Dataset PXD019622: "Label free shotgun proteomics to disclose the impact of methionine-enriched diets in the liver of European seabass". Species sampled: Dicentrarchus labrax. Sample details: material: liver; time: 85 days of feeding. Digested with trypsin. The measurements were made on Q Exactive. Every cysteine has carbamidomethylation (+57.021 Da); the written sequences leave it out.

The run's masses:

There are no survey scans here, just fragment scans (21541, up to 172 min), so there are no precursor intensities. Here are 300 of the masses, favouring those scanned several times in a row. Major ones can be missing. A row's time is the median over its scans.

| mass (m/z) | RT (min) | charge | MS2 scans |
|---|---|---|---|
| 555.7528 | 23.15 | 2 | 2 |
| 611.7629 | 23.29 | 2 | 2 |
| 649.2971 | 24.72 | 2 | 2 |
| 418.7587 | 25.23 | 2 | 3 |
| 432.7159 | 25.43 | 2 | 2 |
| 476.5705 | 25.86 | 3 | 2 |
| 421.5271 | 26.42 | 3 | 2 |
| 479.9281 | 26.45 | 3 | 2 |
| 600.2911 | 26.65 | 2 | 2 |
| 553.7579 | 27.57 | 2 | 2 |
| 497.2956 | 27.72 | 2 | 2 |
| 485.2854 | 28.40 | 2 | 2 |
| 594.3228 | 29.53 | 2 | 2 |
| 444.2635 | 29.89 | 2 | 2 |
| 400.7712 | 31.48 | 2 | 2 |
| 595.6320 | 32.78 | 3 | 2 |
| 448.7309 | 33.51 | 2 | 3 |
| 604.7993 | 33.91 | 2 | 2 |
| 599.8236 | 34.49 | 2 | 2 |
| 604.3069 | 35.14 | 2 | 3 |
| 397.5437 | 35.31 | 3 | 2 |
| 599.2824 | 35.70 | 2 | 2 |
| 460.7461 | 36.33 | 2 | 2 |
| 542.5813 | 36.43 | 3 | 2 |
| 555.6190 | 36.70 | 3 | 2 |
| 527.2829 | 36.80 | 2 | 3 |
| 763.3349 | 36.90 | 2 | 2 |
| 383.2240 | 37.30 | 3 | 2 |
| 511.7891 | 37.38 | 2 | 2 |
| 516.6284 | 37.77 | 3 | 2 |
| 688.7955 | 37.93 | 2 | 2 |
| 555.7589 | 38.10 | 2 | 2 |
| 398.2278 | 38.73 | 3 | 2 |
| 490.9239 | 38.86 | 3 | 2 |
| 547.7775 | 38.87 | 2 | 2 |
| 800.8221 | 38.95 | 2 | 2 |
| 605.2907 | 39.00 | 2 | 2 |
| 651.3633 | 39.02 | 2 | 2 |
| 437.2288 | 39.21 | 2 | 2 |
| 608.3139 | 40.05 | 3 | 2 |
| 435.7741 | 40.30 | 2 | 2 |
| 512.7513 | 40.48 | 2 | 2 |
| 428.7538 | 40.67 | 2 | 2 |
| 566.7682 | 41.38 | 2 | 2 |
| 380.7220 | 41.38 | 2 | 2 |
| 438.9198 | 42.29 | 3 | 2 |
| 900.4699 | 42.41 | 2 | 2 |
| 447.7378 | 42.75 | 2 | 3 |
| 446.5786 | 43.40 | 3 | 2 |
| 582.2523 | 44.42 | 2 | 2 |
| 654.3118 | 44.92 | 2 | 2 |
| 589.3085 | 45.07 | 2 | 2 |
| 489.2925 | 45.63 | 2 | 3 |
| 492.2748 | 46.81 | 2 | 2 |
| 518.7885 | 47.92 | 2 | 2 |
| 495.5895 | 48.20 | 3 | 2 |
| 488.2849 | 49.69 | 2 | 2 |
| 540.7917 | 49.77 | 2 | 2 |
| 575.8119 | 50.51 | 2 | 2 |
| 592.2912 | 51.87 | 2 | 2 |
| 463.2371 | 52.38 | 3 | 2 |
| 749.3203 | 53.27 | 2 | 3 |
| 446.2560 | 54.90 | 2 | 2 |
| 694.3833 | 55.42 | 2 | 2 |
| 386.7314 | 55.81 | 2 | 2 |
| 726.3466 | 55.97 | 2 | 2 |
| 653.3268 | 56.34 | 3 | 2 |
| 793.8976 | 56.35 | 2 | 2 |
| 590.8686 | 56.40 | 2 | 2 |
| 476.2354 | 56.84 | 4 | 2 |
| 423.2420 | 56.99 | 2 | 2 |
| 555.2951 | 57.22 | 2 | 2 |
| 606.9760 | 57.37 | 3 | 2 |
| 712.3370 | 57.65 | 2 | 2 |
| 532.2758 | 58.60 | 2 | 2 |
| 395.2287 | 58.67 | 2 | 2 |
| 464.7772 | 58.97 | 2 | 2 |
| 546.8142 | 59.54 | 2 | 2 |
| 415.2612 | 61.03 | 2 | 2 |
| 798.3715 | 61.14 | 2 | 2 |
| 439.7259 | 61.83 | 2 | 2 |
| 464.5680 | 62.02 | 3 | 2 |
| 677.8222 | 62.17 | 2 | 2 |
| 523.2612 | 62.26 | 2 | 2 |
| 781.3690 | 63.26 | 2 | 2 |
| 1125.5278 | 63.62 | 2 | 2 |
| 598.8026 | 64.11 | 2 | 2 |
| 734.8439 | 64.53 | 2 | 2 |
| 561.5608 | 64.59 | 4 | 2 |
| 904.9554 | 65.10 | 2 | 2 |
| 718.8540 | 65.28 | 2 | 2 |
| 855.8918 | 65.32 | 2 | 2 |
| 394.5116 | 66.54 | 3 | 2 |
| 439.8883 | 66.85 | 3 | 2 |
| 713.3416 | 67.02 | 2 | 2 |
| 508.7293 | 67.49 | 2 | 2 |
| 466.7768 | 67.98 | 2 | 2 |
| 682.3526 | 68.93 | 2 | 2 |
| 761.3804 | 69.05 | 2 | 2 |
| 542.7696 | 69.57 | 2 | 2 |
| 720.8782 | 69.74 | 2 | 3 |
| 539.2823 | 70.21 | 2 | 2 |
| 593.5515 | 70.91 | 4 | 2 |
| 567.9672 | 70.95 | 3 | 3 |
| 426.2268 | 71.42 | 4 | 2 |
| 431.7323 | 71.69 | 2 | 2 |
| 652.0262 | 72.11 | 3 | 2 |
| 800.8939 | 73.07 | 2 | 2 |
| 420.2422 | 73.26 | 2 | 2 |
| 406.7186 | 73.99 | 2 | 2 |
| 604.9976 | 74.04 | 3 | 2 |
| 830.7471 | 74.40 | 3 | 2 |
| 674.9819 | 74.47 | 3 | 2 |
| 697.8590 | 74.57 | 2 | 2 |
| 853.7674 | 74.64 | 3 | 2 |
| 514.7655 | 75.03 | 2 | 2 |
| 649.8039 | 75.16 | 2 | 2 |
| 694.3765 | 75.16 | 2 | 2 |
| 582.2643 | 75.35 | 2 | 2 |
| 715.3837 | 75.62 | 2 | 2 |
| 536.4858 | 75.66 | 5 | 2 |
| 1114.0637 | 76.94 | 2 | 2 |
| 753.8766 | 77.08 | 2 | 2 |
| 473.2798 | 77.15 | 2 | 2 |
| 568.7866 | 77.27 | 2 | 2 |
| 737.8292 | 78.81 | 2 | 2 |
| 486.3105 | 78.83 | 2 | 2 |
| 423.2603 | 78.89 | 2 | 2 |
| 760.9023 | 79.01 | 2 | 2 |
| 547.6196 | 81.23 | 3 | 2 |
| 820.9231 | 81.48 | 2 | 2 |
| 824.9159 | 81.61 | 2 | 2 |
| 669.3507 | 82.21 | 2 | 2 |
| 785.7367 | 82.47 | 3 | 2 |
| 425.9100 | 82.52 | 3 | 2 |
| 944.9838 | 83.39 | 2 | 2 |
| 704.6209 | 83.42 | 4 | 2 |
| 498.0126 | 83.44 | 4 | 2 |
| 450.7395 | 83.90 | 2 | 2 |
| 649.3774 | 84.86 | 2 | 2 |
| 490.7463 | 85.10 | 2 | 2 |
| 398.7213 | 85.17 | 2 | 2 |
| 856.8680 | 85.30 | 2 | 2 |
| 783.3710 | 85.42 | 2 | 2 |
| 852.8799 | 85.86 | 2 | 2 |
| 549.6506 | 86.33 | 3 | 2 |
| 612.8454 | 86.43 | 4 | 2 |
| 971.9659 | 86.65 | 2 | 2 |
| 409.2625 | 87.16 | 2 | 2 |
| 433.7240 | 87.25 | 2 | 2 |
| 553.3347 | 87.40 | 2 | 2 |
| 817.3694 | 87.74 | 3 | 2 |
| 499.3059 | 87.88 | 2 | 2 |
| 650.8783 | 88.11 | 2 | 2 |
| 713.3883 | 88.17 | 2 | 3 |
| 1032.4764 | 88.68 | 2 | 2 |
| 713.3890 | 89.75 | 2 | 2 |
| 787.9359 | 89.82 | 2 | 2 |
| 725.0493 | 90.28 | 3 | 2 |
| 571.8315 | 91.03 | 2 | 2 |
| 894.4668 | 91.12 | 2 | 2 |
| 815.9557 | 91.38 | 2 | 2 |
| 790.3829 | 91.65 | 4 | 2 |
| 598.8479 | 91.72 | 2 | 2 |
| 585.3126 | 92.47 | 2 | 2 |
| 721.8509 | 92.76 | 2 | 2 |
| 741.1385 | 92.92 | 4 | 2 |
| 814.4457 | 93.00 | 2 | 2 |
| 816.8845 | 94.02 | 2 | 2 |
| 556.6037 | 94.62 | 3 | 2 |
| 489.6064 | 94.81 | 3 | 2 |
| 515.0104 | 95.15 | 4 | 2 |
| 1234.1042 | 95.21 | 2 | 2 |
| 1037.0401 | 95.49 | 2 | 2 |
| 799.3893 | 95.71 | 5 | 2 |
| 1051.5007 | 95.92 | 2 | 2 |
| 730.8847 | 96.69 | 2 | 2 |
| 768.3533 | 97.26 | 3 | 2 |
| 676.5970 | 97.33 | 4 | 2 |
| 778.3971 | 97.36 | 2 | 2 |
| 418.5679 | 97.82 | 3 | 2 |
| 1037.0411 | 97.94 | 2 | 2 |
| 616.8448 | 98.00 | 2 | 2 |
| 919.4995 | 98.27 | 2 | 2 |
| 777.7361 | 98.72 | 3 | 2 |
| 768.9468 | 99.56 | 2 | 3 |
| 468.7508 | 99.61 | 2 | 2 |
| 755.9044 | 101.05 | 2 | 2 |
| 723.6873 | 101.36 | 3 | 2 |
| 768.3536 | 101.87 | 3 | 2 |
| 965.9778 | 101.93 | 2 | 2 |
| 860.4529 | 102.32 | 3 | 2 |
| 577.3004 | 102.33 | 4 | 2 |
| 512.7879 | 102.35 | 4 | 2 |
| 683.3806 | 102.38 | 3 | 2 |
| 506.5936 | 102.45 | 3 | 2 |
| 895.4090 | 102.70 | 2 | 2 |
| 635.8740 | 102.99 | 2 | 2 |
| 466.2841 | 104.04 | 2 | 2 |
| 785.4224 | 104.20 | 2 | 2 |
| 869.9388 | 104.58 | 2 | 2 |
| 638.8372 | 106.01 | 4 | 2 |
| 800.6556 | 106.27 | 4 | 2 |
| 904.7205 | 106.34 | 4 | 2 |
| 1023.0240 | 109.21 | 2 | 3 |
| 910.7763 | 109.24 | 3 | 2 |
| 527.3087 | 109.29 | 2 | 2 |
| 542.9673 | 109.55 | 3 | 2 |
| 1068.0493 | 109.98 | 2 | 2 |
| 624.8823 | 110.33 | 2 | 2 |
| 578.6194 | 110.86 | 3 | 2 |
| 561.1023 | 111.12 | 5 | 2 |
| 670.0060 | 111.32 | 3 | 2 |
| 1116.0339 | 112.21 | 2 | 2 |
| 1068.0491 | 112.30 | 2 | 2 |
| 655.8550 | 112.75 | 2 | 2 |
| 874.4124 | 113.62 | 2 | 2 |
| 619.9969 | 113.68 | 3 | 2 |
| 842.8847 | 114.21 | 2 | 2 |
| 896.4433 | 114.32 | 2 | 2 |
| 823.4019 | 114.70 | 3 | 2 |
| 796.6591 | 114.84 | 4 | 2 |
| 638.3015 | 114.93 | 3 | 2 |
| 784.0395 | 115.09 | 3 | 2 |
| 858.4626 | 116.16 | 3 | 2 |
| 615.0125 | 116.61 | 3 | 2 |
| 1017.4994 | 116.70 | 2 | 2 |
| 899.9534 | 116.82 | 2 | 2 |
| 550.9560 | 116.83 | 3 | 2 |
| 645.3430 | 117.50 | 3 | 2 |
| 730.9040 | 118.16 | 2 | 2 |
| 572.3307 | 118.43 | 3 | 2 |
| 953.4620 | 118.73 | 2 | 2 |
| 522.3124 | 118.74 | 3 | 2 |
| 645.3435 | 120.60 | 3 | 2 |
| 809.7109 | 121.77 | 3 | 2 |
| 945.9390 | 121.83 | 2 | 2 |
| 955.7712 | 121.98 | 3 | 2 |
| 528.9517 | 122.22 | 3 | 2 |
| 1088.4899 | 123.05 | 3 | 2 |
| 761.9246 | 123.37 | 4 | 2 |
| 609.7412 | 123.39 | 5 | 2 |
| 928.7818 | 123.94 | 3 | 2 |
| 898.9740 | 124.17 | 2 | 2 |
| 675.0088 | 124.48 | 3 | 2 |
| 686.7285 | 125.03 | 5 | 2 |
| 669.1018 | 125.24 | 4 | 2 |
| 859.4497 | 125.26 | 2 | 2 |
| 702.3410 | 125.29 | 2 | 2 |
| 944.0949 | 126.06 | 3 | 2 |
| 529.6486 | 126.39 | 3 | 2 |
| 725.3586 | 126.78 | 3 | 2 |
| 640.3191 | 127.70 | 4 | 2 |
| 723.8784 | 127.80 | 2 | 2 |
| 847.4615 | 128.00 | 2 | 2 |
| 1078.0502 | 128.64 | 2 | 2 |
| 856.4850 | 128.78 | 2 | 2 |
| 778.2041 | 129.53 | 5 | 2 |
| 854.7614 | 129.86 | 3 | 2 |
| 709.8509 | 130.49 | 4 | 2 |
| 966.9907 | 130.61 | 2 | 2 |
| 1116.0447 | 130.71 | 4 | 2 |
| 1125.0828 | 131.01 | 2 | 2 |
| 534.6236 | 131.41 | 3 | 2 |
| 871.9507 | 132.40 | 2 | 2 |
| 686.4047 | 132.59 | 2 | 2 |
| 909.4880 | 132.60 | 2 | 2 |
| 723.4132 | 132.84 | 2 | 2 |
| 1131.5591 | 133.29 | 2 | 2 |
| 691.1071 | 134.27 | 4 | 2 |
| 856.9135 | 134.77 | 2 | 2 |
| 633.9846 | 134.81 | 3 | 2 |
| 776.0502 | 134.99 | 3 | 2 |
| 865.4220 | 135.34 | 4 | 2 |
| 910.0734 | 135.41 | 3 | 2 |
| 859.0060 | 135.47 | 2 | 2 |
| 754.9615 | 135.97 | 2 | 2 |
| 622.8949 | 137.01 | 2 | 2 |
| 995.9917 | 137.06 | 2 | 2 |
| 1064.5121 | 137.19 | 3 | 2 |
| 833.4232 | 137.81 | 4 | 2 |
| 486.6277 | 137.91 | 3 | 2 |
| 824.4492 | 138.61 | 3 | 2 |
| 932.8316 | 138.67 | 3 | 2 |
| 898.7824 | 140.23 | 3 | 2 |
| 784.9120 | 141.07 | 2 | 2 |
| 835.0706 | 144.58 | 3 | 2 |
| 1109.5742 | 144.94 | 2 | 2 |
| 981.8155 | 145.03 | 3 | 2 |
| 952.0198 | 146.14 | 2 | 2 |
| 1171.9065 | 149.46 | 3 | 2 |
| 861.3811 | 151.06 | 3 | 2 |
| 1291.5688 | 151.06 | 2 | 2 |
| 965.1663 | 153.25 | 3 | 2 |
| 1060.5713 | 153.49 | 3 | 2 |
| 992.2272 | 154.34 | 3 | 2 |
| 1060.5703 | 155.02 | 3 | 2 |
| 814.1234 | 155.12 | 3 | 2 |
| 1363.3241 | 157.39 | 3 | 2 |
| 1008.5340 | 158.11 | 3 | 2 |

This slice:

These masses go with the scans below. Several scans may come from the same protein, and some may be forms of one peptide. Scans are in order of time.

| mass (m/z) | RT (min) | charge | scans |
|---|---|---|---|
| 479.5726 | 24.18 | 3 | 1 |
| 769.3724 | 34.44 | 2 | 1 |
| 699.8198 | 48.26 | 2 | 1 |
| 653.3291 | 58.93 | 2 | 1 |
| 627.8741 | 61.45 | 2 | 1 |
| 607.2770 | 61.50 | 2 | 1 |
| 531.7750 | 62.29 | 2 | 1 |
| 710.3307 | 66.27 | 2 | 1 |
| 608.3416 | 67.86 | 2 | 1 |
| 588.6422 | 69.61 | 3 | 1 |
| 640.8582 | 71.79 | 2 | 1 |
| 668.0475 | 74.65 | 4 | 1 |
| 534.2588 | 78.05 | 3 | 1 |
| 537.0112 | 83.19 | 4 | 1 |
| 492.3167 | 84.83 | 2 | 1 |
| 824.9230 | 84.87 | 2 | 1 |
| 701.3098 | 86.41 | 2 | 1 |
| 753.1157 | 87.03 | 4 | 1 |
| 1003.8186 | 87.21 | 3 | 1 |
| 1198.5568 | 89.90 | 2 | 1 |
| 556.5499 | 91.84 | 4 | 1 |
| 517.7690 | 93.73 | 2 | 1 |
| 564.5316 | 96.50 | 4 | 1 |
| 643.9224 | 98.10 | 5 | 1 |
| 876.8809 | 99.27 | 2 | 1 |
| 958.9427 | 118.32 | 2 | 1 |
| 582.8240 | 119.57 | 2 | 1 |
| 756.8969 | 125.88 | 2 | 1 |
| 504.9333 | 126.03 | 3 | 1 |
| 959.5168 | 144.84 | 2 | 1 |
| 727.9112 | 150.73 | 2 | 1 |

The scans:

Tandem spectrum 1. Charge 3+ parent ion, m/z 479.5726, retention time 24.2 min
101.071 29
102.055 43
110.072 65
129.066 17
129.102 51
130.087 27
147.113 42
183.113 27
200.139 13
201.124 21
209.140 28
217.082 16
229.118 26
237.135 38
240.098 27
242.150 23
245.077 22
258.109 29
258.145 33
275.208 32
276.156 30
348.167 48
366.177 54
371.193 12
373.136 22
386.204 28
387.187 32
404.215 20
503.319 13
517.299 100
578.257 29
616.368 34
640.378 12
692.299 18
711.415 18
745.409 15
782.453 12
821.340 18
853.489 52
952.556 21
Plausible peptides:
  HVEPDNEVIQEK	99%
Source protein: Hydroxyacylglutathione hydrolase, mitochondrial (LOC127356171, A0A8C4EV95)
Explained peaks: y1 = 147.113 | y2 = 276.156 | y3 = 404.215 | y4 = 517.299 | y5 = 616.368 | y6 = 745.409 | b2 = 237.135 | b3 = 366.177 | b5 = 578.257 | b6 = 692.299 | b7 = 821.340 | y1-18 = 129.102 | y1-17 = 130.087 | y2-18 = 258.145 | y3-18 = 386.204 | y3-17 = 387.187 | b3-18 = 348.167 | a2 = 209.140 | internal VE-28 = 201.124 | internal VE = 229.118 | internal QE-18 = 240.098 | internal IQ = 242.150 | internal QE = 258.109 | internal IQE = 371.193 | imm(Q) = 101.071 | imm(E) = 102.055 | imm(H) = 110.072

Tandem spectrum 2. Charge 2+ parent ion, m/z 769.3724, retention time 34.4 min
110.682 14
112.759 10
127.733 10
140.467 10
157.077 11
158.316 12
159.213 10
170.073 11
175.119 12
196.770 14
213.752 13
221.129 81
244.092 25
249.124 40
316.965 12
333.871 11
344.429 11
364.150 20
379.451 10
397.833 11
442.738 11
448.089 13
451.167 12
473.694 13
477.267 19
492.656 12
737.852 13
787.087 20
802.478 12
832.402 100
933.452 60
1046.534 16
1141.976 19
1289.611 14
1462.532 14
Plausible peptides:
  TFDQLTPEESKDK	99%
Source protein: EF-hand domain-containing protein (rcn3, A0A8C4DRV7)
Explained peaks: y4 = 477.267 | y7 = 832.402 | y8 = 933.452 | y9 = 1046.534 | y11 = 1289.611 | b2 = 249.124 | b3 = 364.150 | a2 = 221.129 | internal DQ = 244.092

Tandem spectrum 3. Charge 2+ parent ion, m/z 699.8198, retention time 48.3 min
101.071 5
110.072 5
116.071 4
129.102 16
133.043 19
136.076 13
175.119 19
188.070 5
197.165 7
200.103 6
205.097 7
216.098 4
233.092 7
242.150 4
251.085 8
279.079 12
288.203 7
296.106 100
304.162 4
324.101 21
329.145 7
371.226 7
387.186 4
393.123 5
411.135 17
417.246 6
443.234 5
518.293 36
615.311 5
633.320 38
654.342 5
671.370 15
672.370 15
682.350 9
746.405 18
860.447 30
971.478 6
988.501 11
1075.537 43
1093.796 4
Plausible peptides:
  CYSQNIDTLER	99%
Source protein: NAD-dependent protein deacetylase (sirt2, A0A8C4I2M0)
Explained peaks: y1 = 175.119 | y2 = 304.162 | y3 = 417.246 | y4 = 518.293 | y5 = 633.320 | y6 = 746.405 | y7 = 860.447 | y8 = 988.501 | y9 = 1075.537 | b2 = 324.101 | b3 = 411.135 | y5-18 = 615.311 | y8-17 = 971.478 | b3-18 = 393.123 | a1 = 133.043 | a2 = 296.106 | internal SQ = 216.098 | imm(Q) = 101.071 | imm(Y) = 136.076

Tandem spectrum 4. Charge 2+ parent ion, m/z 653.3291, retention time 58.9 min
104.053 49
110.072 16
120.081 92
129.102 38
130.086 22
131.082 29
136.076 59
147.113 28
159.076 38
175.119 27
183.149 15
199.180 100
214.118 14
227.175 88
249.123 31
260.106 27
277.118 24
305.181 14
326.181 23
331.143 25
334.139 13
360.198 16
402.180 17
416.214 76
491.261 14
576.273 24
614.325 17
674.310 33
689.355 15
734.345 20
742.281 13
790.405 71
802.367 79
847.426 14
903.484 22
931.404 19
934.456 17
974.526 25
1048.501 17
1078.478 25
Plausible peptides:
  SAVNSINEWASK	90%
Source protein: Serpin H1 (serpinh1a, A0A8C4EBU5)
Explained peaks: y1 = 147.113 | y3 = 305.181 | y4 = 491.261 | y6 = 734.345 | y7 = 847.426 | y8 = 934.456 | y9 = 1048.501 | b2 = 159.076 | y1-18 = 129.102 | y1-17 = 130.086 | a2 = 131.082

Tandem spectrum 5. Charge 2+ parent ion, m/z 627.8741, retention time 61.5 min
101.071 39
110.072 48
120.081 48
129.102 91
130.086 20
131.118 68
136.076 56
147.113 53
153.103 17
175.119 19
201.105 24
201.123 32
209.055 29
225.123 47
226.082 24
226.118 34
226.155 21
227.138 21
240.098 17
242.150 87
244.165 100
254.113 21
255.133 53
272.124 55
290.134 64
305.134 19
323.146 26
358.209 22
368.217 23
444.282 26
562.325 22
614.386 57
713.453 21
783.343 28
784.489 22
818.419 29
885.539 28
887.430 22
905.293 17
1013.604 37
Plausible peptides:
  LQQTAVAVSLPK	99%
Source protein: Serpin H1 (serpinh1a, A0A8C4EBU5)
Explained peaks: y1 = 147.113 | y2 = 244.165 | y4 = 444.282 | y6 = 614.386 | y7 = 713.453 | y8 = 784.489 | y9 = 885.539 | y10 = 1013.604 | b2 = 242.150 | y1-18 = 129.102 | y1-17 = 130.086 | y2-18 = 226.155 | y2-17 = 227.138 | y11-18^2+ = 562.325 | b2-17 = 225.123 | imm(Q) = 101.071

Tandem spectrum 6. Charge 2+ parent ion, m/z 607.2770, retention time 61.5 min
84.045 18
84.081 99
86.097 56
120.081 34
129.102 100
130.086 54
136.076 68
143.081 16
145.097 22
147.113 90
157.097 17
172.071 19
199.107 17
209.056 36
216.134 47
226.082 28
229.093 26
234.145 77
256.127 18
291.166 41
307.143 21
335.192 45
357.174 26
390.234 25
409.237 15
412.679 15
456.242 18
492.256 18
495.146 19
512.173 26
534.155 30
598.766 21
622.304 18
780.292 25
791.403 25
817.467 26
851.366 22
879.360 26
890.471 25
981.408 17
Plausible peptides: unknown

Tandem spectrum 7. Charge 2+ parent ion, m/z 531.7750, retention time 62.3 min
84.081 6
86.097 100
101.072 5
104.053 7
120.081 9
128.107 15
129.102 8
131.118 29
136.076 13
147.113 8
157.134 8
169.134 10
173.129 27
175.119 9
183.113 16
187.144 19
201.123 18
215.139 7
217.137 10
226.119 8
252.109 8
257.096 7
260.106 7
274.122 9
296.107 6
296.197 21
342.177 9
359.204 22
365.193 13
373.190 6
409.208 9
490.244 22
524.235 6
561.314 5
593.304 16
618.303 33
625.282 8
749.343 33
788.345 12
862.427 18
Plausible peptides:
  VTLMQMPSR	99%
Source protein: Eukaryotic translation initiation factor 3 subunit B (EIF3B, A0A8C4FBR0)
Explained peaks: y1 = 175.119 | y3 = 359.204 | y4 = 490.244 | y5 = 618.303 | y6 = 749.343 | y7 = 862.427 | b2 = 201.123 | y3-17 = 342.177 | b2-18 = 183.113 | b3-18 = 296.197 | a2 = 173.129 | internal TL-28 = 187.144 | internal TL = 215.139 | internal MQ = 260.106 | internal LMQ = 373.190 | imm(L/I) = 86.097 | imm(Q) = 101.072 | imm(M) = 104.053
Likely also present: LCYTDFDK (2+, m/z 531.23): y1 = 147.113 | b2 = 274.122 | y3 = 409.208 | y4 = 524.235 | y5 = 625.282 | y6 = 788.345

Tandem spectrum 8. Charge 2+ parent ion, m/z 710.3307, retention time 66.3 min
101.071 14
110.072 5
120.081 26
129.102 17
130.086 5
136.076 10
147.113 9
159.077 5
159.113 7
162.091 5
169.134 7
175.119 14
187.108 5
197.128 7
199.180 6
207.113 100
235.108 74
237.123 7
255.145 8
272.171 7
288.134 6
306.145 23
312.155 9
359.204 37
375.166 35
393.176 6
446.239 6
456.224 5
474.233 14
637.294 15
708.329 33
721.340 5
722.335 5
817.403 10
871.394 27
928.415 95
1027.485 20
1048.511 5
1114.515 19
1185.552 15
Plausible peptides:
  SFASVGYAYDSPR	99%
Source protein: Collagen type VI alpha 6 chain (LOC127362986, A0A8P4G331)
Explained peaks: y1 = 175.119 | y2 = 272.171 | y3 = 359.204 | y4 = 474.233 | y5 = 637.294 | y6 = 708.329 | y7 = 871.394 | y8 = 928.415 | y9 = 1027.485 | y10 = 1114.515 | y11 = 1185.552 | b2 = 235.108 | b3 = 306.145 | b4 = 393.176 | y2-17 = 255.145 | y4-18 = 456.224 | b3-18 = 288.134 | b4-18 = 375.166 | a2 = 207.113 | internal AS = 159.077 | internal SV-28 = 159.113 | internal SV = 187.108 | imm(F) = 120.081 | imm(Y) = 136.076

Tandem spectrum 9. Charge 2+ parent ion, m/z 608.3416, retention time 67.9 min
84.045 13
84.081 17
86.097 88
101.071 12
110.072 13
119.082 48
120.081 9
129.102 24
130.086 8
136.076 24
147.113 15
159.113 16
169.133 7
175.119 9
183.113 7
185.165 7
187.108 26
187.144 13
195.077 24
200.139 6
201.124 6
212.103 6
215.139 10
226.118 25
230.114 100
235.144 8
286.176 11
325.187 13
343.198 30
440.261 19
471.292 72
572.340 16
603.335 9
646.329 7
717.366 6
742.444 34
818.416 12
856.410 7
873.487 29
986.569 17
Plausible peptides:
  TQLMGLTPQVK	99%
Source protein: E3 UFM1-protein ligase 1 (ufl1, A0A8C4GM53)
Explained peaks: y1 = 147.113 | y4 = 471.292 | y5 = 572.340 | y7 = 742.444 | y8 = 873.487 | y9 = 986.569 | b2 = 230.114 | b3 = 343.198 | y1-18 = 129.102 | y1-17 = 130.086 | b2-18 = 212.103 | b3-18 = 325.187 | internal LT-28 = 187.144 | internal LT = 215.139 | internal PQ = 226.118 | imm(Q-17) = 84.045 | imm(K-17) = 84.081 | imm(L/I) = 86.097 | imm(Q) = 101.071
Likely also present: SVVITAGAWANK (2+, m/z 608.84): b2 = 187.108 | b3 = 286.176 | y6 = 646.329 | y7 = 717.366 | y8 = 818.416

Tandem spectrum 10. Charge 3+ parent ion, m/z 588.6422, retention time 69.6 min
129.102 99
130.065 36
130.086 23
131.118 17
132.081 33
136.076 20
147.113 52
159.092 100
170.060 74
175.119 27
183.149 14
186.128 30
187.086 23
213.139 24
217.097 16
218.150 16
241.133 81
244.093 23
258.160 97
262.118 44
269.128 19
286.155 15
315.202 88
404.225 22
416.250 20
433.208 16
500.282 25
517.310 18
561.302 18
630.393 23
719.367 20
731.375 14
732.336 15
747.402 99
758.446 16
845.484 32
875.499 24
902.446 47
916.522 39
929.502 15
Plausible peptides:
  WVQDFNVKPYATPAK	99%
Source protein: Glutamine amidotransferase-like class 1 domain-containing protein 1 (A0A8C4EUP1)
Explained peaks: y1 = 147.113 | y2 = 218.150 | y3 = 315.202 | y4 = 416.250 | y7 = 747.402 | y8 = 875.499 | b2 = 286.155 | y1-18 = 129.102 | y1-17 = 130.086 | y13-17^2+ = 731.375 | a2 = 258.160 | internal PYAT = 433.208 | imm(Y) = 136.076 | imm(W) = 159.092
Likely also present: FNASQLITQR (2+, m/z 589.32): y1 = 175.119 | b2 = 262.118 | y3 = 404.225 | y4 = 517.310 | y5 = 630.393 | y7 = 845.484 | y8 = 916.522

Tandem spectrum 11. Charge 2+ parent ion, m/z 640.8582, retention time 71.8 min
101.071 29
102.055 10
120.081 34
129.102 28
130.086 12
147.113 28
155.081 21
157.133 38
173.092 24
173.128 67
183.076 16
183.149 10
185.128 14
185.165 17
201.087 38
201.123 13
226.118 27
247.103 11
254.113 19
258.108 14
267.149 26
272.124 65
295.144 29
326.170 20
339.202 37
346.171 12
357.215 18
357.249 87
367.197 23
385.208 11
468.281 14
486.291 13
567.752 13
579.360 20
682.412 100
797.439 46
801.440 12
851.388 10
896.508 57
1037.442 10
Plausible peptides:
  EAAIVDPVEPIK	99%
Source protein: Hydroxyacylglutathione hydrolase, mitochondrial (LOC127356171, A0A8C4EV95)
Explained peaks: y1 = 147.113 | y3 = 357.249 | y4 = 486.291 | y6 = 682.412 | y7 = 797.439 | y8 = 896.508 | b2 = 201.087 | b3 = 272.124 | b4 = 385.208 | y1-18 = 129.102 | y1-17 = 130.086 | y4-18 = 468.281 | b2-18 = 183.076 | b3-18 = 254.113 | b4-18 = 367.197 | a1 = 102.055 | a2 = 173.092 | a4 = 357.215 | internal AI-28 = 157.133 | internal AI = 185.128 | internal PVE = 326.170

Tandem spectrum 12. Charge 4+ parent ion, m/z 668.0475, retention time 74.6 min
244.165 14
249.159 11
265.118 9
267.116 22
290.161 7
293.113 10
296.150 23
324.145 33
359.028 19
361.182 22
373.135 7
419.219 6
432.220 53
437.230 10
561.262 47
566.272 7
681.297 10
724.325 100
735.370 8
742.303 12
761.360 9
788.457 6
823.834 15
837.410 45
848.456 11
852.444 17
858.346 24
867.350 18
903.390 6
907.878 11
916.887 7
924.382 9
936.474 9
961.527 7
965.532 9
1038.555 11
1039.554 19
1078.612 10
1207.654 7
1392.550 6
Plausible peptides:
  HWIEDQDCRDQYSVIYEAGER	99%
Source protein: Eukaryotic translation initiation factor 3 subunit B (EIF3B, A0A8C4FBR0)
Explained peaks: y3 = 361.182 | y4 = 432.220 | y5 = 561.262 | y6 = 724.325 | y7 = 837.410 | y8 = 936.474 | b2 = 324.145 | b3 = 437.230 | b4 = 566.272 | b5 = 681.297 | b7 = 924.382 | b11^2+ = 742.303 | b12^2+ = 823.834 | b13^2+ = 867.350 | b14^2+ = 916.887 | b3-18 = 419.219 | b13-18^2+ = 858.346 | b14-18^2+ = 907.878 | a2 = 296.150 | internal YE-28 = 265.118 | internal YE = 293.113 | internal EDQ = 373.135

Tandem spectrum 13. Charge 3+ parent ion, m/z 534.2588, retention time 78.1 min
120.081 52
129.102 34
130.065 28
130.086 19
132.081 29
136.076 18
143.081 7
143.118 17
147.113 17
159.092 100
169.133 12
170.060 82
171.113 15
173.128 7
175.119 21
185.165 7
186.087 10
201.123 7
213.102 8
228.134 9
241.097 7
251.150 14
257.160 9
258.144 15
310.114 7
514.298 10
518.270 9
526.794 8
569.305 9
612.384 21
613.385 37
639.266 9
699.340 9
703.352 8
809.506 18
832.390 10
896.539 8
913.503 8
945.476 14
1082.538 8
Plausible peptides:
  WANFHLENAGWQK	99%
Source protein: Plastin-3 (A0A8C4IJ89)
Explained peaks: y1 = 147.113 | y4 = 518.270 | y6 = 703.352 | y7 = 832.390 | y8 = 945.476 | y9 = 1082.538 | y1-18 = 129.102 | y1-17 = 130.086 | y2-18 = 257.160 | y2-17 = 258.144 | y12-17^2+ = 699.340 | b5-17 = 639.266 | imm(F) = 120.081 | imm(W) = 159.092

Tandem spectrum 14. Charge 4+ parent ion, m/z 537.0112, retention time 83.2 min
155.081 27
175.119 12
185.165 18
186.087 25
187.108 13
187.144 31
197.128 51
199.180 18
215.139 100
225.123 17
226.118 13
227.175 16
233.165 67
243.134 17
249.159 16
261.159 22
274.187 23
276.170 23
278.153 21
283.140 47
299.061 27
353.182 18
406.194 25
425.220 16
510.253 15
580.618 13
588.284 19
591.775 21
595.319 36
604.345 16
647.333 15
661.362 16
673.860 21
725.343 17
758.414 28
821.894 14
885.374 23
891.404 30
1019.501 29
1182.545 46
Plausible peptides:
  ELYPGQFKPTVCHYFMK	99%
Source protein: NAD-dependent protein deacetylase (sirt2, A0A8C4I2M0)
Explained peaks: y2 = 278.153 | y3 = 425.220 | y4 = 588.284 | y5 = 725.343 | y6 = 885.374 | y9 = 1182.545 | y9^2+ = 591.775 | y13^2+ = 821.894 | y14^3+ = 580.618 | b2 = 243.134 | b3 = 406.194 | b2-18 = 225.123 | a2 = 215.139 | internal PGQ = 283.140

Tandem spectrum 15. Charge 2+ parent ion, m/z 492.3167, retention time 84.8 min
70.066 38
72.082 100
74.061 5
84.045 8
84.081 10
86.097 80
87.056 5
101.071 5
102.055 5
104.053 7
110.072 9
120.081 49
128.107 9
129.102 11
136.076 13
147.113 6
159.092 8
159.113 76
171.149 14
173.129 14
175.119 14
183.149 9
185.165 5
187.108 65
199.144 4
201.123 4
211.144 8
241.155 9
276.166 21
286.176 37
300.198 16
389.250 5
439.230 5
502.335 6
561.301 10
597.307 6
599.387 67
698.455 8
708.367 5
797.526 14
Plausible peptides:
  SVVVPLLTR	99%
Source protein: Epidermal growth factor receptor kinase substrate 8-like protein 1 (eps8a, A0A8P4G399)
Explained peaks: y1 = 175.119 | y2 = 276.166 | y3 = 389.250 | y4 = 502.335 | y5 = 599.387 | y5^2+ = 300.198 | y6 = 698.455 | y7 = 797.526 | b2 = 187.108 | b3 = 286.176 | a2 = 159.113 | internal VV-28 = 171.149 | internal PL-28 = 183.149 | internal VV = 199.144 | internal PL = 211.144 | imm(P) = 70.066 | imm(V) = 72.082 | imm(T) = 74.061 | imm(L/I) = 86.097

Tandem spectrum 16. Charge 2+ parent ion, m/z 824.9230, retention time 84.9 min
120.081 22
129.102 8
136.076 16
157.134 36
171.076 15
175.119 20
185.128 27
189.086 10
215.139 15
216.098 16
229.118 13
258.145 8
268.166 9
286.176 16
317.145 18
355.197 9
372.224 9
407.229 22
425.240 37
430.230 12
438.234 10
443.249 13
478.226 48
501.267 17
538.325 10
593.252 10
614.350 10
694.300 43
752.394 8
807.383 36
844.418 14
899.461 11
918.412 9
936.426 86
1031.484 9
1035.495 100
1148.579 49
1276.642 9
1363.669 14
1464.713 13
Plausible peptides:
  AITSQLVEITDSSER	99%
Source protein: Collagen type VI alpha 6 chain (LOC127362986, A0A8P4G331)
Explained peaks: y1 = 175.119 | y4 = 478.226 | y5 = 593.252 | y6 = 694.300 | y7 = 807.383 | y8 = 936.426 | y9 = 1035.495 | y10 = 1148.579 | y11 = 1276.642 | y12 = 1363.669 | y13 = 1464.713 | b2 = 185.128 | b3 = 286.176 | b5 = 501.267 | b6 = 614.350 | y8-18 = 918.412 | b3-18 = 268.166 | b4-18 = 355.197 | a2 = 157.134 | internal TS-18 = 171.076 | internal TS = 189.086 | internal IT = 215.139 | internal SQ = 216.098 | internal VE = 229.118 | internal TSQ = 317.145 | internal ITSQ = 430.230 | internal VEIT = 443.249

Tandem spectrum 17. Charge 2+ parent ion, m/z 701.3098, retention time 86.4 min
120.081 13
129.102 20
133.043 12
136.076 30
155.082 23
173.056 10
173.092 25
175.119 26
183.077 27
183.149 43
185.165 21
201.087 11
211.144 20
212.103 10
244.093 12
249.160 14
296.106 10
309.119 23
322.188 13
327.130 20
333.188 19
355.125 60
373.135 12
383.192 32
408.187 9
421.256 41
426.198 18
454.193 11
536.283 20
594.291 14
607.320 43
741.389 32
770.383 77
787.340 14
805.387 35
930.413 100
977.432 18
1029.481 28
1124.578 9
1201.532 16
Plausible peptides:
  EAGDVCYADVFR	99%
Source protein: Splicing factor, arginine/serine-rich 1 (A0A8C4ICC4)
Explained peaks: y1 = 175.119 | y2 = 322.188 | y3 = 421.256 | y4 = 536.283 | y5 = 607.320 | y6 = 770.383 | y7 = 930.413 | y8 = 1029.481 | y10 = 1201.532 | b2 = 201.087 | b4 = 373.135 | b2-18 = 183.077 | b4-18 = 355.125 | b5-18 = 454.193 | a2 = 173.092 | internal GD = 173.056 | internal AGD = 244.093 | imm(F) = 120.081 | imm(C(cam)) = 133.043 | imm(Y) = 136.076

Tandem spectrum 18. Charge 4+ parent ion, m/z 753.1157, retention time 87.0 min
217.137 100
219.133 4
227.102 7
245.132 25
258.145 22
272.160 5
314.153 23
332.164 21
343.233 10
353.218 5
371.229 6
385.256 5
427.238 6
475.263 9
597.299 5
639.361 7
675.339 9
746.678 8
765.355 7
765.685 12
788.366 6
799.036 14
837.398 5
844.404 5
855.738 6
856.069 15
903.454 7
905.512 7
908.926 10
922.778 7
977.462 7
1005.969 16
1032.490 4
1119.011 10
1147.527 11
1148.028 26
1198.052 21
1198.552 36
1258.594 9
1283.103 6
Plausible peptides:
  MLSLGITGPEGHELCRPEEVEAEATQR	99%
Source protein: Dihydropyrimidinase (A0A8C4F8V0)
Explained peaks: y4 = 475.263 | y6 = 675.339 | y8 = 903.454 | y9 = 1032.490 | y11 = 1258.594 | y14^2+ = 844.404 | y15^2+ = 908.926 | y16^2+ = 977.462 | y17^2+ = 1005.969 | y19^2+ = 1119.011 | y20^2+ = 1147.527 | y20^3+ = 765.355 | y21^2+ = 1198.052 | y21^3+ = 799.036 | y23^2+ = 1283.103 | y23^3+ = 855.738 | b2 = 245.132 | b3 = 332.164 | b12^2+ = 597.299 | b3-18 = 314.153 | b4-18 = 427.238 | a2 = 217.137 | internal PE = 227.102 | internal SLG = 258.145 | internal GIT = 272.160 | internal LSLG = 371.229 | y20^3+ M+1 = 765.685 | y23^3+ M+1 = 856.069 | y20^2+ M+1 = 1148.028 | y21^2+ M+1 = 1198.552

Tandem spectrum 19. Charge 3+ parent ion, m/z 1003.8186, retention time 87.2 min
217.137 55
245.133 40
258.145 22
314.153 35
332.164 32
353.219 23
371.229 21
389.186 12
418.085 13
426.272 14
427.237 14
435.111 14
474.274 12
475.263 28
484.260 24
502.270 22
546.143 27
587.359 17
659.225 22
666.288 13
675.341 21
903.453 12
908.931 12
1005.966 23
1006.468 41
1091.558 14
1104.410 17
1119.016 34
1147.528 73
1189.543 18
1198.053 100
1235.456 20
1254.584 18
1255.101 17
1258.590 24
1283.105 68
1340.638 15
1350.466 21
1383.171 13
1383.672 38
Same neutral mass as scan 18, at another charge and at about the same time. The peaks in common include scan 18's y8, y11, y15^2+, y17^2+, y19^2+, y20^2+, y21^2+ and y23^2+.
Plausible peptides:
  MLSLGITGPEGHELCRPEEVEAEATQR	99%
Source protein: Dihydropyrimidinase (A0A8C4F8V0)
Explained peaks: y4 = 475.263 | y6 = 675.341 | y8 = 903.453 | y11 = 1258.590 | y15^2+ = 908.931 | y17^2+ = 1005.966 | y19^2+ = 1119.016 | y20^2+ = 1147.528 | y21^2+ = 1198.053 | y22^2+ = 1254.584 | y23^2+ = 1283.105 | y25^2+ = 1383.171 | b2 = 245.133 | b3 = 332.164 | b5 = 502.270 | y21-17^2+ = 1189.543 | b3-18 = 314.153 | b4-18 = 427.237 | b5-18 = 484.260 | a2 = 217.137 | a5 = 474.274 | internal SLG = 258.145 | internal LSLG = 371.229 | y17^2+ M+1 = 1006.468 | y25^2+ M+1 = 1383.672

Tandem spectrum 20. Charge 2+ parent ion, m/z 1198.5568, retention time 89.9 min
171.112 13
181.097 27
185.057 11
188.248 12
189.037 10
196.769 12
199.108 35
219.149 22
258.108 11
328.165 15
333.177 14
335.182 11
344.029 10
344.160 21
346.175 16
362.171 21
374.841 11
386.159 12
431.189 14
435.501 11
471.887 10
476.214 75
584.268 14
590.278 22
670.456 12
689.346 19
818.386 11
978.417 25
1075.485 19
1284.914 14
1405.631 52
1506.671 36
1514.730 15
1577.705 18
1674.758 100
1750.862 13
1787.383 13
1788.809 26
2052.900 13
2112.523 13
Plausible peptides:
  VFPTYNPATGEQICEVQEADK	99%
Source protein: Aldehyde dehydrogenase 1 family, member A2 (A0A8C4GT73)
Explained peaks: y3 = 333.177 | y5 = 590.278 | y6 = 689.346 | y7 = 818.386 | y8 = 978.417 | y12 = 1405.631 | y13 = 1506.671 | y14 = 1577.705 | y15 = 1674.758 | y16 = 1788.809 | y18 = 2052.900 | y19^2+ = 1075.485 | a2 = 219.149 | internal PT-28 = 171.112 | internal PT-18 = 181.097 | internal PT = 199.108 | internal EQ = 258.108 | internal FPT-18 = 328.165 | internal PTY-18 = 344.160 | internal FPT = 346.175 | internal PTY = 362.171 | internal PTYN = 476.214 | internal PATGEQ = 584.268

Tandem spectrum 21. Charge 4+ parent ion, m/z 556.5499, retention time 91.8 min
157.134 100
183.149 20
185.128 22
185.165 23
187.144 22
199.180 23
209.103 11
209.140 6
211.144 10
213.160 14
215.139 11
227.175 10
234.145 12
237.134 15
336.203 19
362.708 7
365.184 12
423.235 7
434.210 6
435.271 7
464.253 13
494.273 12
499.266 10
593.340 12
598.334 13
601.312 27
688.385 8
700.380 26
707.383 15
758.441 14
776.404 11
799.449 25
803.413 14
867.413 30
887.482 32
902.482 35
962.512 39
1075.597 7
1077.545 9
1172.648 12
Plausible peptides:
  AITIAHAVNCPLYVVHVMSK	99%
Source protein: Dihydropyrimidinase (A0A8C4F8V0)
Explained peaks: y2 = 234.145 | y3 = 365.184 | y4 = 464.253 | y5 = 601.312 | y6 = 700.380 | y7 = 799.449 | y8 = 962.512 | y9 = 1075.597 | y10 = 1172.648 | b2 = 185.128 | a2 = 157.134 | internal PL-28 = 183.149 | internal IT-28 = 187.144 | internal AH = 209.103 | internal VH-28 = 209.140 | internal PL = 211.144 | internal IT = 215.139 | internal VH = 237.134 | internal VVH = 336.203 | internal TIAH = 423.235 | internal VVHV = 435.271 | internal YVVH = 499.266

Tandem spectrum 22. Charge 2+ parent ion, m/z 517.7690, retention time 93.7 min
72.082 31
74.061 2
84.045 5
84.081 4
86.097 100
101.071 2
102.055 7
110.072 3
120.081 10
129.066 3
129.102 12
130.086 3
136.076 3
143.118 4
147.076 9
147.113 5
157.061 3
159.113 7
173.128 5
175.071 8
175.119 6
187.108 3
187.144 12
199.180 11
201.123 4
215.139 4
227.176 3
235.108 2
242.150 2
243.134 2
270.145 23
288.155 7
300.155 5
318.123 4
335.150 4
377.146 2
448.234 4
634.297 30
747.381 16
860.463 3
Plausible peptides:
  SSLLDALCR	99%
Source protein: Tripeptidyl-peptidase 2 (tpp2, A0A8C4GJ14)
Explained peaks: y1 = 175.119 | y2 = 335.150 | y3 = 448.234 | y5 = 634.297 | y6 = 747.381 | y7 = 860.463 | b2 = 175.071 | b3 = 288.155 | y2-17 = 318.123 | b2-18 = 157.061 | b3-18 = 270.145 | a2 = 147.076 | internal SL-28 = 173.128 | internal LL-28 = 199.180 | internal SL = 201.123 | internal LL = 227.176 | internal LDA = 300.155 | imm(L/I) = 86.097

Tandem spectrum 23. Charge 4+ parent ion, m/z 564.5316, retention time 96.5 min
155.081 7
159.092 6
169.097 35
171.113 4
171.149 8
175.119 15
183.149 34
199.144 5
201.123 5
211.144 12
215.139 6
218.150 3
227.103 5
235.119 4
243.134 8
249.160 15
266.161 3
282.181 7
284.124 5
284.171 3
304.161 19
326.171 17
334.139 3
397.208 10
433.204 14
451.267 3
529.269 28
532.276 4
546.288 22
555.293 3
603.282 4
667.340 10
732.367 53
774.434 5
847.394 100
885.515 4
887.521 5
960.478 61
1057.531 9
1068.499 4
Plausible peptides:
  VVFGEPIAAGLGTDGTHYWHK	45%
Source protein: Dihydropyrimidinase (A0A8C4F8V0), if the peptide is right
Explained peaks: y2 = 284.171 | b2 = 199.144 | b5 = 532.276 | y2-18 = 266.161 | a2 = 171.149 | imm(W) = 159.092

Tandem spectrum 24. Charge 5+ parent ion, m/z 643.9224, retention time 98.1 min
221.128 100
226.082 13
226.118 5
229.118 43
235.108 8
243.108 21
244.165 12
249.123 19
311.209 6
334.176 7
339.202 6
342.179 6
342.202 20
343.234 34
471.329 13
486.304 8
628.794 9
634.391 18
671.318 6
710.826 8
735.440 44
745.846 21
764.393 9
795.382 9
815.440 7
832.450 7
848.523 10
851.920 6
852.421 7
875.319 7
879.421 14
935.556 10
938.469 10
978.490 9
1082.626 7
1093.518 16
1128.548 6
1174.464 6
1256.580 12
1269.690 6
Plausible peptides:
  TFNQVEIKPEMCGHYLGEFSITYKPVK	90%
Source protein: 40S ribosomal protein S15 (A0A8C4DMJ4)
Explained peaks: y3 = 343.234 | y4 = 471.329 | y5 = 634.391 | y6 = 735.440 | y7 = 848.523 | y8 = 935.556 | y9 = 1082.626 | y19^2+ = 1128.548 | b2 = 249.123 | y14-18^2+ = 832.450 | a2 = 221.128 | internal VE = 229.118 | internal FS = 235.108 | internal NQ = 243.108 | internal YLG = 334.176 | internal NQV = 342.179 | internal VEI = 342.202

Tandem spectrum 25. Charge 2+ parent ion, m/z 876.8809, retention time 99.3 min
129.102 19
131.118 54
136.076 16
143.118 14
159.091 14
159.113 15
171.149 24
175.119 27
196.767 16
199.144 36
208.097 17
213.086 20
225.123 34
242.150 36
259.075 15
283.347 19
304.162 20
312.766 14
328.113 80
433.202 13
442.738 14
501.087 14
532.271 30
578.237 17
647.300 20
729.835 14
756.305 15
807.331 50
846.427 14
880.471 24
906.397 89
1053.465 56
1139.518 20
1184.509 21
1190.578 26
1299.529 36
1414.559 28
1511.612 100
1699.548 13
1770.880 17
Plausible peptides:
  IQPDDMFVCDVEER	99%
Source protein: Methylthioribulose-1-phosphate dehydratase (APIP, A0A8C4IAA2)
Explained peaks: y1 = 175.119 | y2 = 304.162 | y3 = 433.202 | y4 = 532.271 | y5 = 647.300 | y6 = 807.331 | y7 = 906.397 | y8 = 1053.465 | y9 = 1184.509 | y10 = 1299.529 | y11 = 1414.559 | y12 = 1511.612 | y12^2+ = 756.305 | b2 = 242.150 | b2-17 = 225.123 | internal PD = 213.086 | internal PDD = 328.113

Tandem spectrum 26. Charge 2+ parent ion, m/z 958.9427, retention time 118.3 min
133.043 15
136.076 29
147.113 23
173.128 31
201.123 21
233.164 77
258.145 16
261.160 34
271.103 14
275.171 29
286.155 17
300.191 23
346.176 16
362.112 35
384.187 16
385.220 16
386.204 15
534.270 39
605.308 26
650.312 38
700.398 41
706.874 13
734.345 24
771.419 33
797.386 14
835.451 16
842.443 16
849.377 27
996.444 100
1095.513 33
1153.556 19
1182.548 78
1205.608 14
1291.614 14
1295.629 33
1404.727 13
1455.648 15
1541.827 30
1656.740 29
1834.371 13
Plausible peptides:
  FISNCLSVFDEAMQQK	90%
Source protein: E3 UFM1-protein ligase 1 (ufl1, A0A8C4GM53)
Explained peaks: y1 = 147.113 | y2 = 275.171 | y4 = 534.270 | y5 = 605.308 | y6 = 734.345 | y7 = 849.377 | y8 = 996.444 | y9 = 1095.513 | y10 = 1182.548 | y11 = 1295.629 | y12 = 1455.648 | y14 = 1656.740 | b2 = 261.160 | y2-17 = 258.145 | y3-18 = 385.220 | y3-17 = 386.204 | a2 = 233.164 | internal IS-28 = 173.128 | internal IS = 201.123 | internal LSV = 300.191 | internal SNC = 362.112 | imm(C(cam)) = 133.043

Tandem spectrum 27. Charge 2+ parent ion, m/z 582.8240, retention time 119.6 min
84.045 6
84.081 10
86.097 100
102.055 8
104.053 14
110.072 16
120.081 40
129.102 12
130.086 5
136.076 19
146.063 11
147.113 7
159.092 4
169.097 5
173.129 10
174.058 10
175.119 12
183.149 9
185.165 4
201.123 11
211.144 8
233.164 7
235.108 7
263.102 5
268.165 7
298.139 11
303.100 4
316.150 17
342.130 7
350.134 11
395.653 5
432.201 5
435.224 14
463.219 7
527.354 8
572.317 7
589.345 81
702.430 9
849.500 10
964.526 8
Plausible peptides:
  LSDFIPAVFR	99%
Source protein: WASH complex subunit 5 (washc5, A0A8C4I8G4)
Explained peaks: y1 = 175.119 | y5 = 589.345 | y6 = 702.430 | y7 = 849.500 | y8 = 964.526 | b2 = 201.123 | b3 = 316.150 | b4 = 463.219 | y5-17 = 572.317 | b3-18 = 298.139 | a2 = 173.129 | a4 = 435.224 | internal PA = 169.097 | internal IP-28 = 183.149 | internal IP = 211.144 | internal DF-28 = 235.108 | internal DF = 263.102 | internal PAV = 268.165 | internal SDF = 350.134 | imm(L/I) = 86.097 | imm(F) = 120.081

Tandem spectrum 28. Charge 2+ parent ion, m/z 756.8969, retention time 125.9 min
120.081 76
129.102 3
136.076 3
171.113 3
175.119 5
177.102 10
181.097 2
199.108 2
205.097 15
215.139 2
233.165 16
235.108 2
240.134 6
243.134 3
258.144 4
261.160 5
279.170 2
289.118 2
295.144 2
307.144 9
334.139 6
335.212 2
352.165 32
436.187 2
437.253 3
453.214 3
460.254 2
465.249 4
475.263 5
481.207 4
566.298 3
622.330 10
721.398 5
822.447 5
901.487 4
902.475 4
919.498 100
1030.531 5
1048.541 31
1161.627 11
Plausible peptides:
  GFFIEPTVFSNVR	99%
Source protein: Aldehyde dehydrogenase 1 family, member A2 (A0A8C4GT73)
Explained peaks: y1 = 175.119 | y4 = 475.263 | y5 = 622.330 | y6 = 721.398 | y7 = 822.447 | y8 = 919.498 | y8^2+ = 460.254 | y9 = 1048.541 | y10 = 1161.627 | b2 = 205.097 | b3 = 352.165 | b4 = 465.249 | y8-18 = 901.487 | y8-17 = 902.475 | y9-18 = 1030.531 | a2 = 177.102 | a4 = 437.253 | internal PT-28 = 171.113 | internal PT-18 = 181.097 | internal PT = 199.108 | internal IE-28 = 215.139 | internal FI-28 = 233.165 | internal FS = 235.108 | internal IE = 243.134 | internal FI = 261.160 | internal FF = 295.144 | imm(F) = 120.081

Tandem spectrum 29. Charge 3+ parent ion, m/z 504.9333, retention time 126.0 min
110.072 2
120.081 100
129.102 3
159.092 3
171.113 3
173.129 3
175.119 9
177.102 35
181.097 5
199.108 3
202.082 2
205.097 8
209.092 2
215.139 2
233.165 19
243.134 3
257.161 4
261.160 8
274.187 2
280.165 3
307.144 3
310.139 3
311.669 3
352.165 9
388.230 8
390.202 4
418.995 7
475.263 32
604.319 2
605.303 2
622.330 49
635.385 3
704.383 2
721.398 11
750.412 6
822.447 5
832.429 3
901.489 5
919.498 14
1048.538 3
The same neutral mass as scan 28, in a different charge state and at about the same time. Shared peaks include that scan's b3, y1, y4, y5, y6, y7, y8 and y9.
Plausible peptides:
  GFFIEPTVFSNVR	99%
Source protein: Aldehyde dehydrogenase 1 family, member A2 (A0A8C4GT73)
Explained peaks: y1 = 175.119 | y2 = 274.187 | y3 = 388.230 | y4 = 475.263 | y5 = 622.330 | y5^2+ = 311.669 | y6 = 721.398 | y7 = 822.447 | y8 = 919.498 | y9 = 1048.538 | b2 = 205.097 | b3 = 352.165 | y2-17 = 257.161 | y5-18 = 604.319 | y5-17 = 605.303 | y8-18 = 901.489 | a2 = 177.102 | internal PT-28 = 171.113 | internal PT-18 = 181.097 | internal PT = 199.108 | internal SN = 202.082 | internal IE-28 = 215.139 | internal FI-28 = 233.165 | internal IE = 243.134 | internal FI = 261.160 | internal FIE = 390.202 | imm(F) = 120.081

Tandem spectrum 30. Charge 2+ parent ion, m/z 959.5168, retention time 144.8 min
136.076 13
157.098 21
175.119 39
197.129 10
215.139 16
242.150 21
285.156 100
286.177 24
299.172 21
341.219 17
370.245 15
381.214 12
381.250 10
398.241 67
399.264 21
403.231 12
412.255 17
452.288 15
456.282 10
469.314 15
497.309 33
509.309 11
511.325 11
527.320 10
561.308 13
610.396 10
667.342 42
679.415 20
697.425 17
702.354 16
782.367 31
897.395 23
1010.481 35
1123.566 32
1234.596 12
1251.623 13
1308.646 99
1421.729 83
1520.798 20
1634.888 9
Plausible peptides:
  GVQLVLGQLIDDTYLDR	99%
Source protein: E3 UFM1-protein ligase 1 (ufl1, A0A8C4GM53)
Explained peaks: y1 = 175.119 | y3 = 403.231 | y5 = 667.342 | y6 = 782.367 | y7 = 897.395 | y8 = 1010.481 | y9 = 1123.566 | y10 = 1251.623 | y11 = 1308.646 | y12 = 1421.729 | y13 = 1520.798 | b2 = 157.098 | b3 = 285.156 | b4 = 398.241 | b5 = 497.309 | b6 = 610.396 | y10-17 = 1234.596 | b4-17 = 381.214 | a4 = 370.245 | a5 = 469.314 | internal QL = 242.150 | internal LGQ = 299.172 | internal VQL = 341.219 | internal LGQL = 412.255 | imm(Y) = 136.076

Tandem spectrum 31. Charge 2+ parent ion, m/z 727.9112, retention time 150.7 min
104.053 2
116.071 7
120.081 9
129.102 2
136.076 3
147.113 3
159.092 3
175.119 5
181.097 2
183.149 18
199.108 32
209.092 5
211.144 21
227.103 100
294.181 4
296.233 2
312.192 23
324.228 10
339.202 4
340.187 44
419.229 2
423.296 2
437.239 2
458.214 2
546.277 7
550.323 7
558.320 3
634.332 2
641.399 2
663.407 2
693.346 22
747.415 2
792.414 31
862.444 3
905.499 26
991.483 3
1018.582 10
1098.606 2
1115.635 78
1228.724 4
Plausible peptides:
  (ac)-LSPPGLKMGKATGR	45%
  (ac)-LSPPLGKMGKATGR	15%
The peaks leave doubt about the order of one residue pair.
Source protein: Patched 1 (ptch1, A0A8C4GSH7), if the peptide is right
Explained peaks for the leading candidate: y1 = 175.119 | y10 = 1018.582 | y11 = 1115.635 | y11^2+ = 558.320 | b3 = 340.187 | b4 = 437.239 | y11-17 = 1098.606 | b4-18 = 419.229 | b9-18 = 905.499 | a3 = 312.192 | imm(M) = 104.053

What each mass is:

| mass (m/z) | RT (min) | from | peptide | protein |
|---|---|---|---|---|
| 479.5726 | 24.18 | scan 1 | HVEPDNEVIQEK | Hydroxyacylglutathione hydrolase, mitochondrial (A0A8C4EV95) |
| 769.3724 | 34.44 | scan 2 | TFDQLTPEESKDK | rcn3 |
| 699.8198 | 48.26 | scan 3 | CYSQNIDTLER | sirt2 |
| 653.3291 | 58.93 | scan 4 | SAVNSINEWASK | serpinh1a |
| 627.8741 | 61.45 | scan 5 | LQQTAVAVSLPK | serpinh1a |
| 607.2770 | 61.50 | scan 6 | unlabelled | - |
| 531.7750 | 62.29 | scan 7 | VTLMQMPSR | EIF3B |
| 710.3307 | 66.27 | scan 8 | SFASVGYAYDSPR | Collagen type VI alpha 6 chain (A0A8P4G331) |
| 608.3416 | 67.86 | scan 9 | TQLMGLTPQVK | ufl1 |
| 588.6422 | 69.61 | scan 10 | WVQDFNVKPYATPAK | Glutamine amidotransferase-like class 1 domain-containing protein 1 (A0A8C4EUP1) |
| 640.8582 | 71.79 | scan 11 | EAAIVDPVEPIK | Hydroxyacylglutathione hydrolase, mitochondrial (A0A8C4EV95) |
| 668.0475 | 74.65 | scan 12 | HWIEDQDCRDQYSVIYEAGER | EIF3B |
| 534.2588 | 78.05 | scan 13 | WANFHLENAGWQK | Plastin-3 (A0A8C4IJ89) |
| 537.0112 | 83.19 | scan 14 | ELYPGQFKPTVCHYFMK | sirt2 |
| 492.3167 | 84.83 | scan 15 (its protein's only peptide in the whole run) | SVVVPLLTR | eps8a (rests on one peptide) |
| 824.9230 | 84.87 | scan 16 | AITSQLVEITDSSER | Collagen type VI alpha 6 chain (A0A8P4G331) |
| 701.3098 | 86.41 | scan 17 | EAGDVCYADVFR | Splicing factor, arginine/serine-rich 1 (A0A8C4ICC4) |
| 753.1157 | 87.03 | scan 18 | MLSLGITGPEGHELCRPEEVEAEATQR | Dihydropyrimidinase (A0A8C4F8V0) |
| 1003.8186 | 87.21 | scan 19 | MLSLGITGPEGHELCRPEEVEAEATQR | Dihydropyrimidinase (A0A8C4F8V0) |
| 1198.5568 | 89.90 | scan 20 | VFPTYNPATGEQICEVQEADK | Aldehyde dehydrogenase 1 family, member A2 (A0A8C4GT73) |
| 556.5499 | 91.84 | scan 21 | AITIAHAVNCPLYVVHVMSK | Dihydropyrimidinase (A0A8C4F8V0) |
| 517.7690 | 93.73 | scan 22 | SSLLDALCR | tpp2 |
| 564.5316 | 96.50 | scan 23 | VVFGEPIAAGLGTDGTHYWHK (only a guess) | Dihydropyrimidinase (A0A8C4F8V0), if the peptide is right |
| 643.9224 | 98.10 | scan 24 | TFNQVEIKPEMCGHYLGEFSITYKPVK | 40S ribosomal protein S15 (A0A8C4DMJ4) |
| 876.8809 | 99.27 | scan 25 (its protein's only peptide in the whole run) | IQPDDMFVCDVEER | APIP (rests on one peptide) |
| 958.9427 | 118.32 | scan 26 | FISNCLSVFDEAMQQK | ufl1 |
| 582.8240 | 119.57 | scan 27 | LSDFIPAVFR | washc5 |
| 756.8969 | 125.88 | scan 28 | GFFIEPTVFSNVR | Aldehyde dehydrogenase 1 family, member A2 (A0A8C4GT73) |
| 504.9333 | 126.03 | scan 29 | GFFIEPTVFSNVR | Aldehyde dehydrogenase 1 family, member A2 (A0A8C4GT73) |
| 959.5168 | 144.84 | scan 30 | GVQLVLGQLIDDTYLDR | ufl1 |
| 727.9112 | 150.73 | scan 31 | (ac)-LSPPGLKMGKATGR (only a guess) | ptch1, if the peptide is right |

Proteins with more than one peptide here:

- Scans 1 and 11: 2 peptides of Hydroxyacylglutathione hydrolase, mitochondrial (LOC127356171, A0A8C4EV95). These scans cover residues 79-90 and 240-251 of its 315 residues.
- Scans 3 and 14: 2 peptides of NAD-dependent protein deacetylase (sirt2, A0A8C4I2M0). These scans cover residues 136-152 and 163-173 of its 382 residues.
- Scans 4 and 5: 2 peptides of Serpin H1 (serpinh1a, A0A8C4EBU5). These scans cover residues 160-171 and 289-300 of its 410 residues.
- Scans 7 and 12: 2 peptides of Eukaryotic translation initiation factor 3 subunit B (EIF3B, A0A8C4FBR0). These scans cover residues 162-182 and 360-368 of its 680 residues.
- Scans 8 and 16: 2 peptides of Collagen type VI alpha 6 chain (LOC127362986, A0A8P4G331). These scans cover residues 375-387 and 939-953 of its 2481 residues.
- Scans 9, 26 and 30: 3 peptides of E3 UFM1-protein ligase 1 (ufl1, A0A8C4GM53). These scans cover residues 106-122, 368-383 and 773-783 of its 797 residues.
- Scans 18, 19 and 21: 2 peptides of Dihydropyrimidinase (A0A8C4F8V0). These scans cover residues 202-248 of its 528 residues. Scan 23 may belong here too.
- Scans 20, 28 and 29: 2 peptides of Aldehyde dehydrogenase 1 family, member A2 (A0A8C4GT73). These scans cover residues 82-102 and 424-436 of its 546 residues.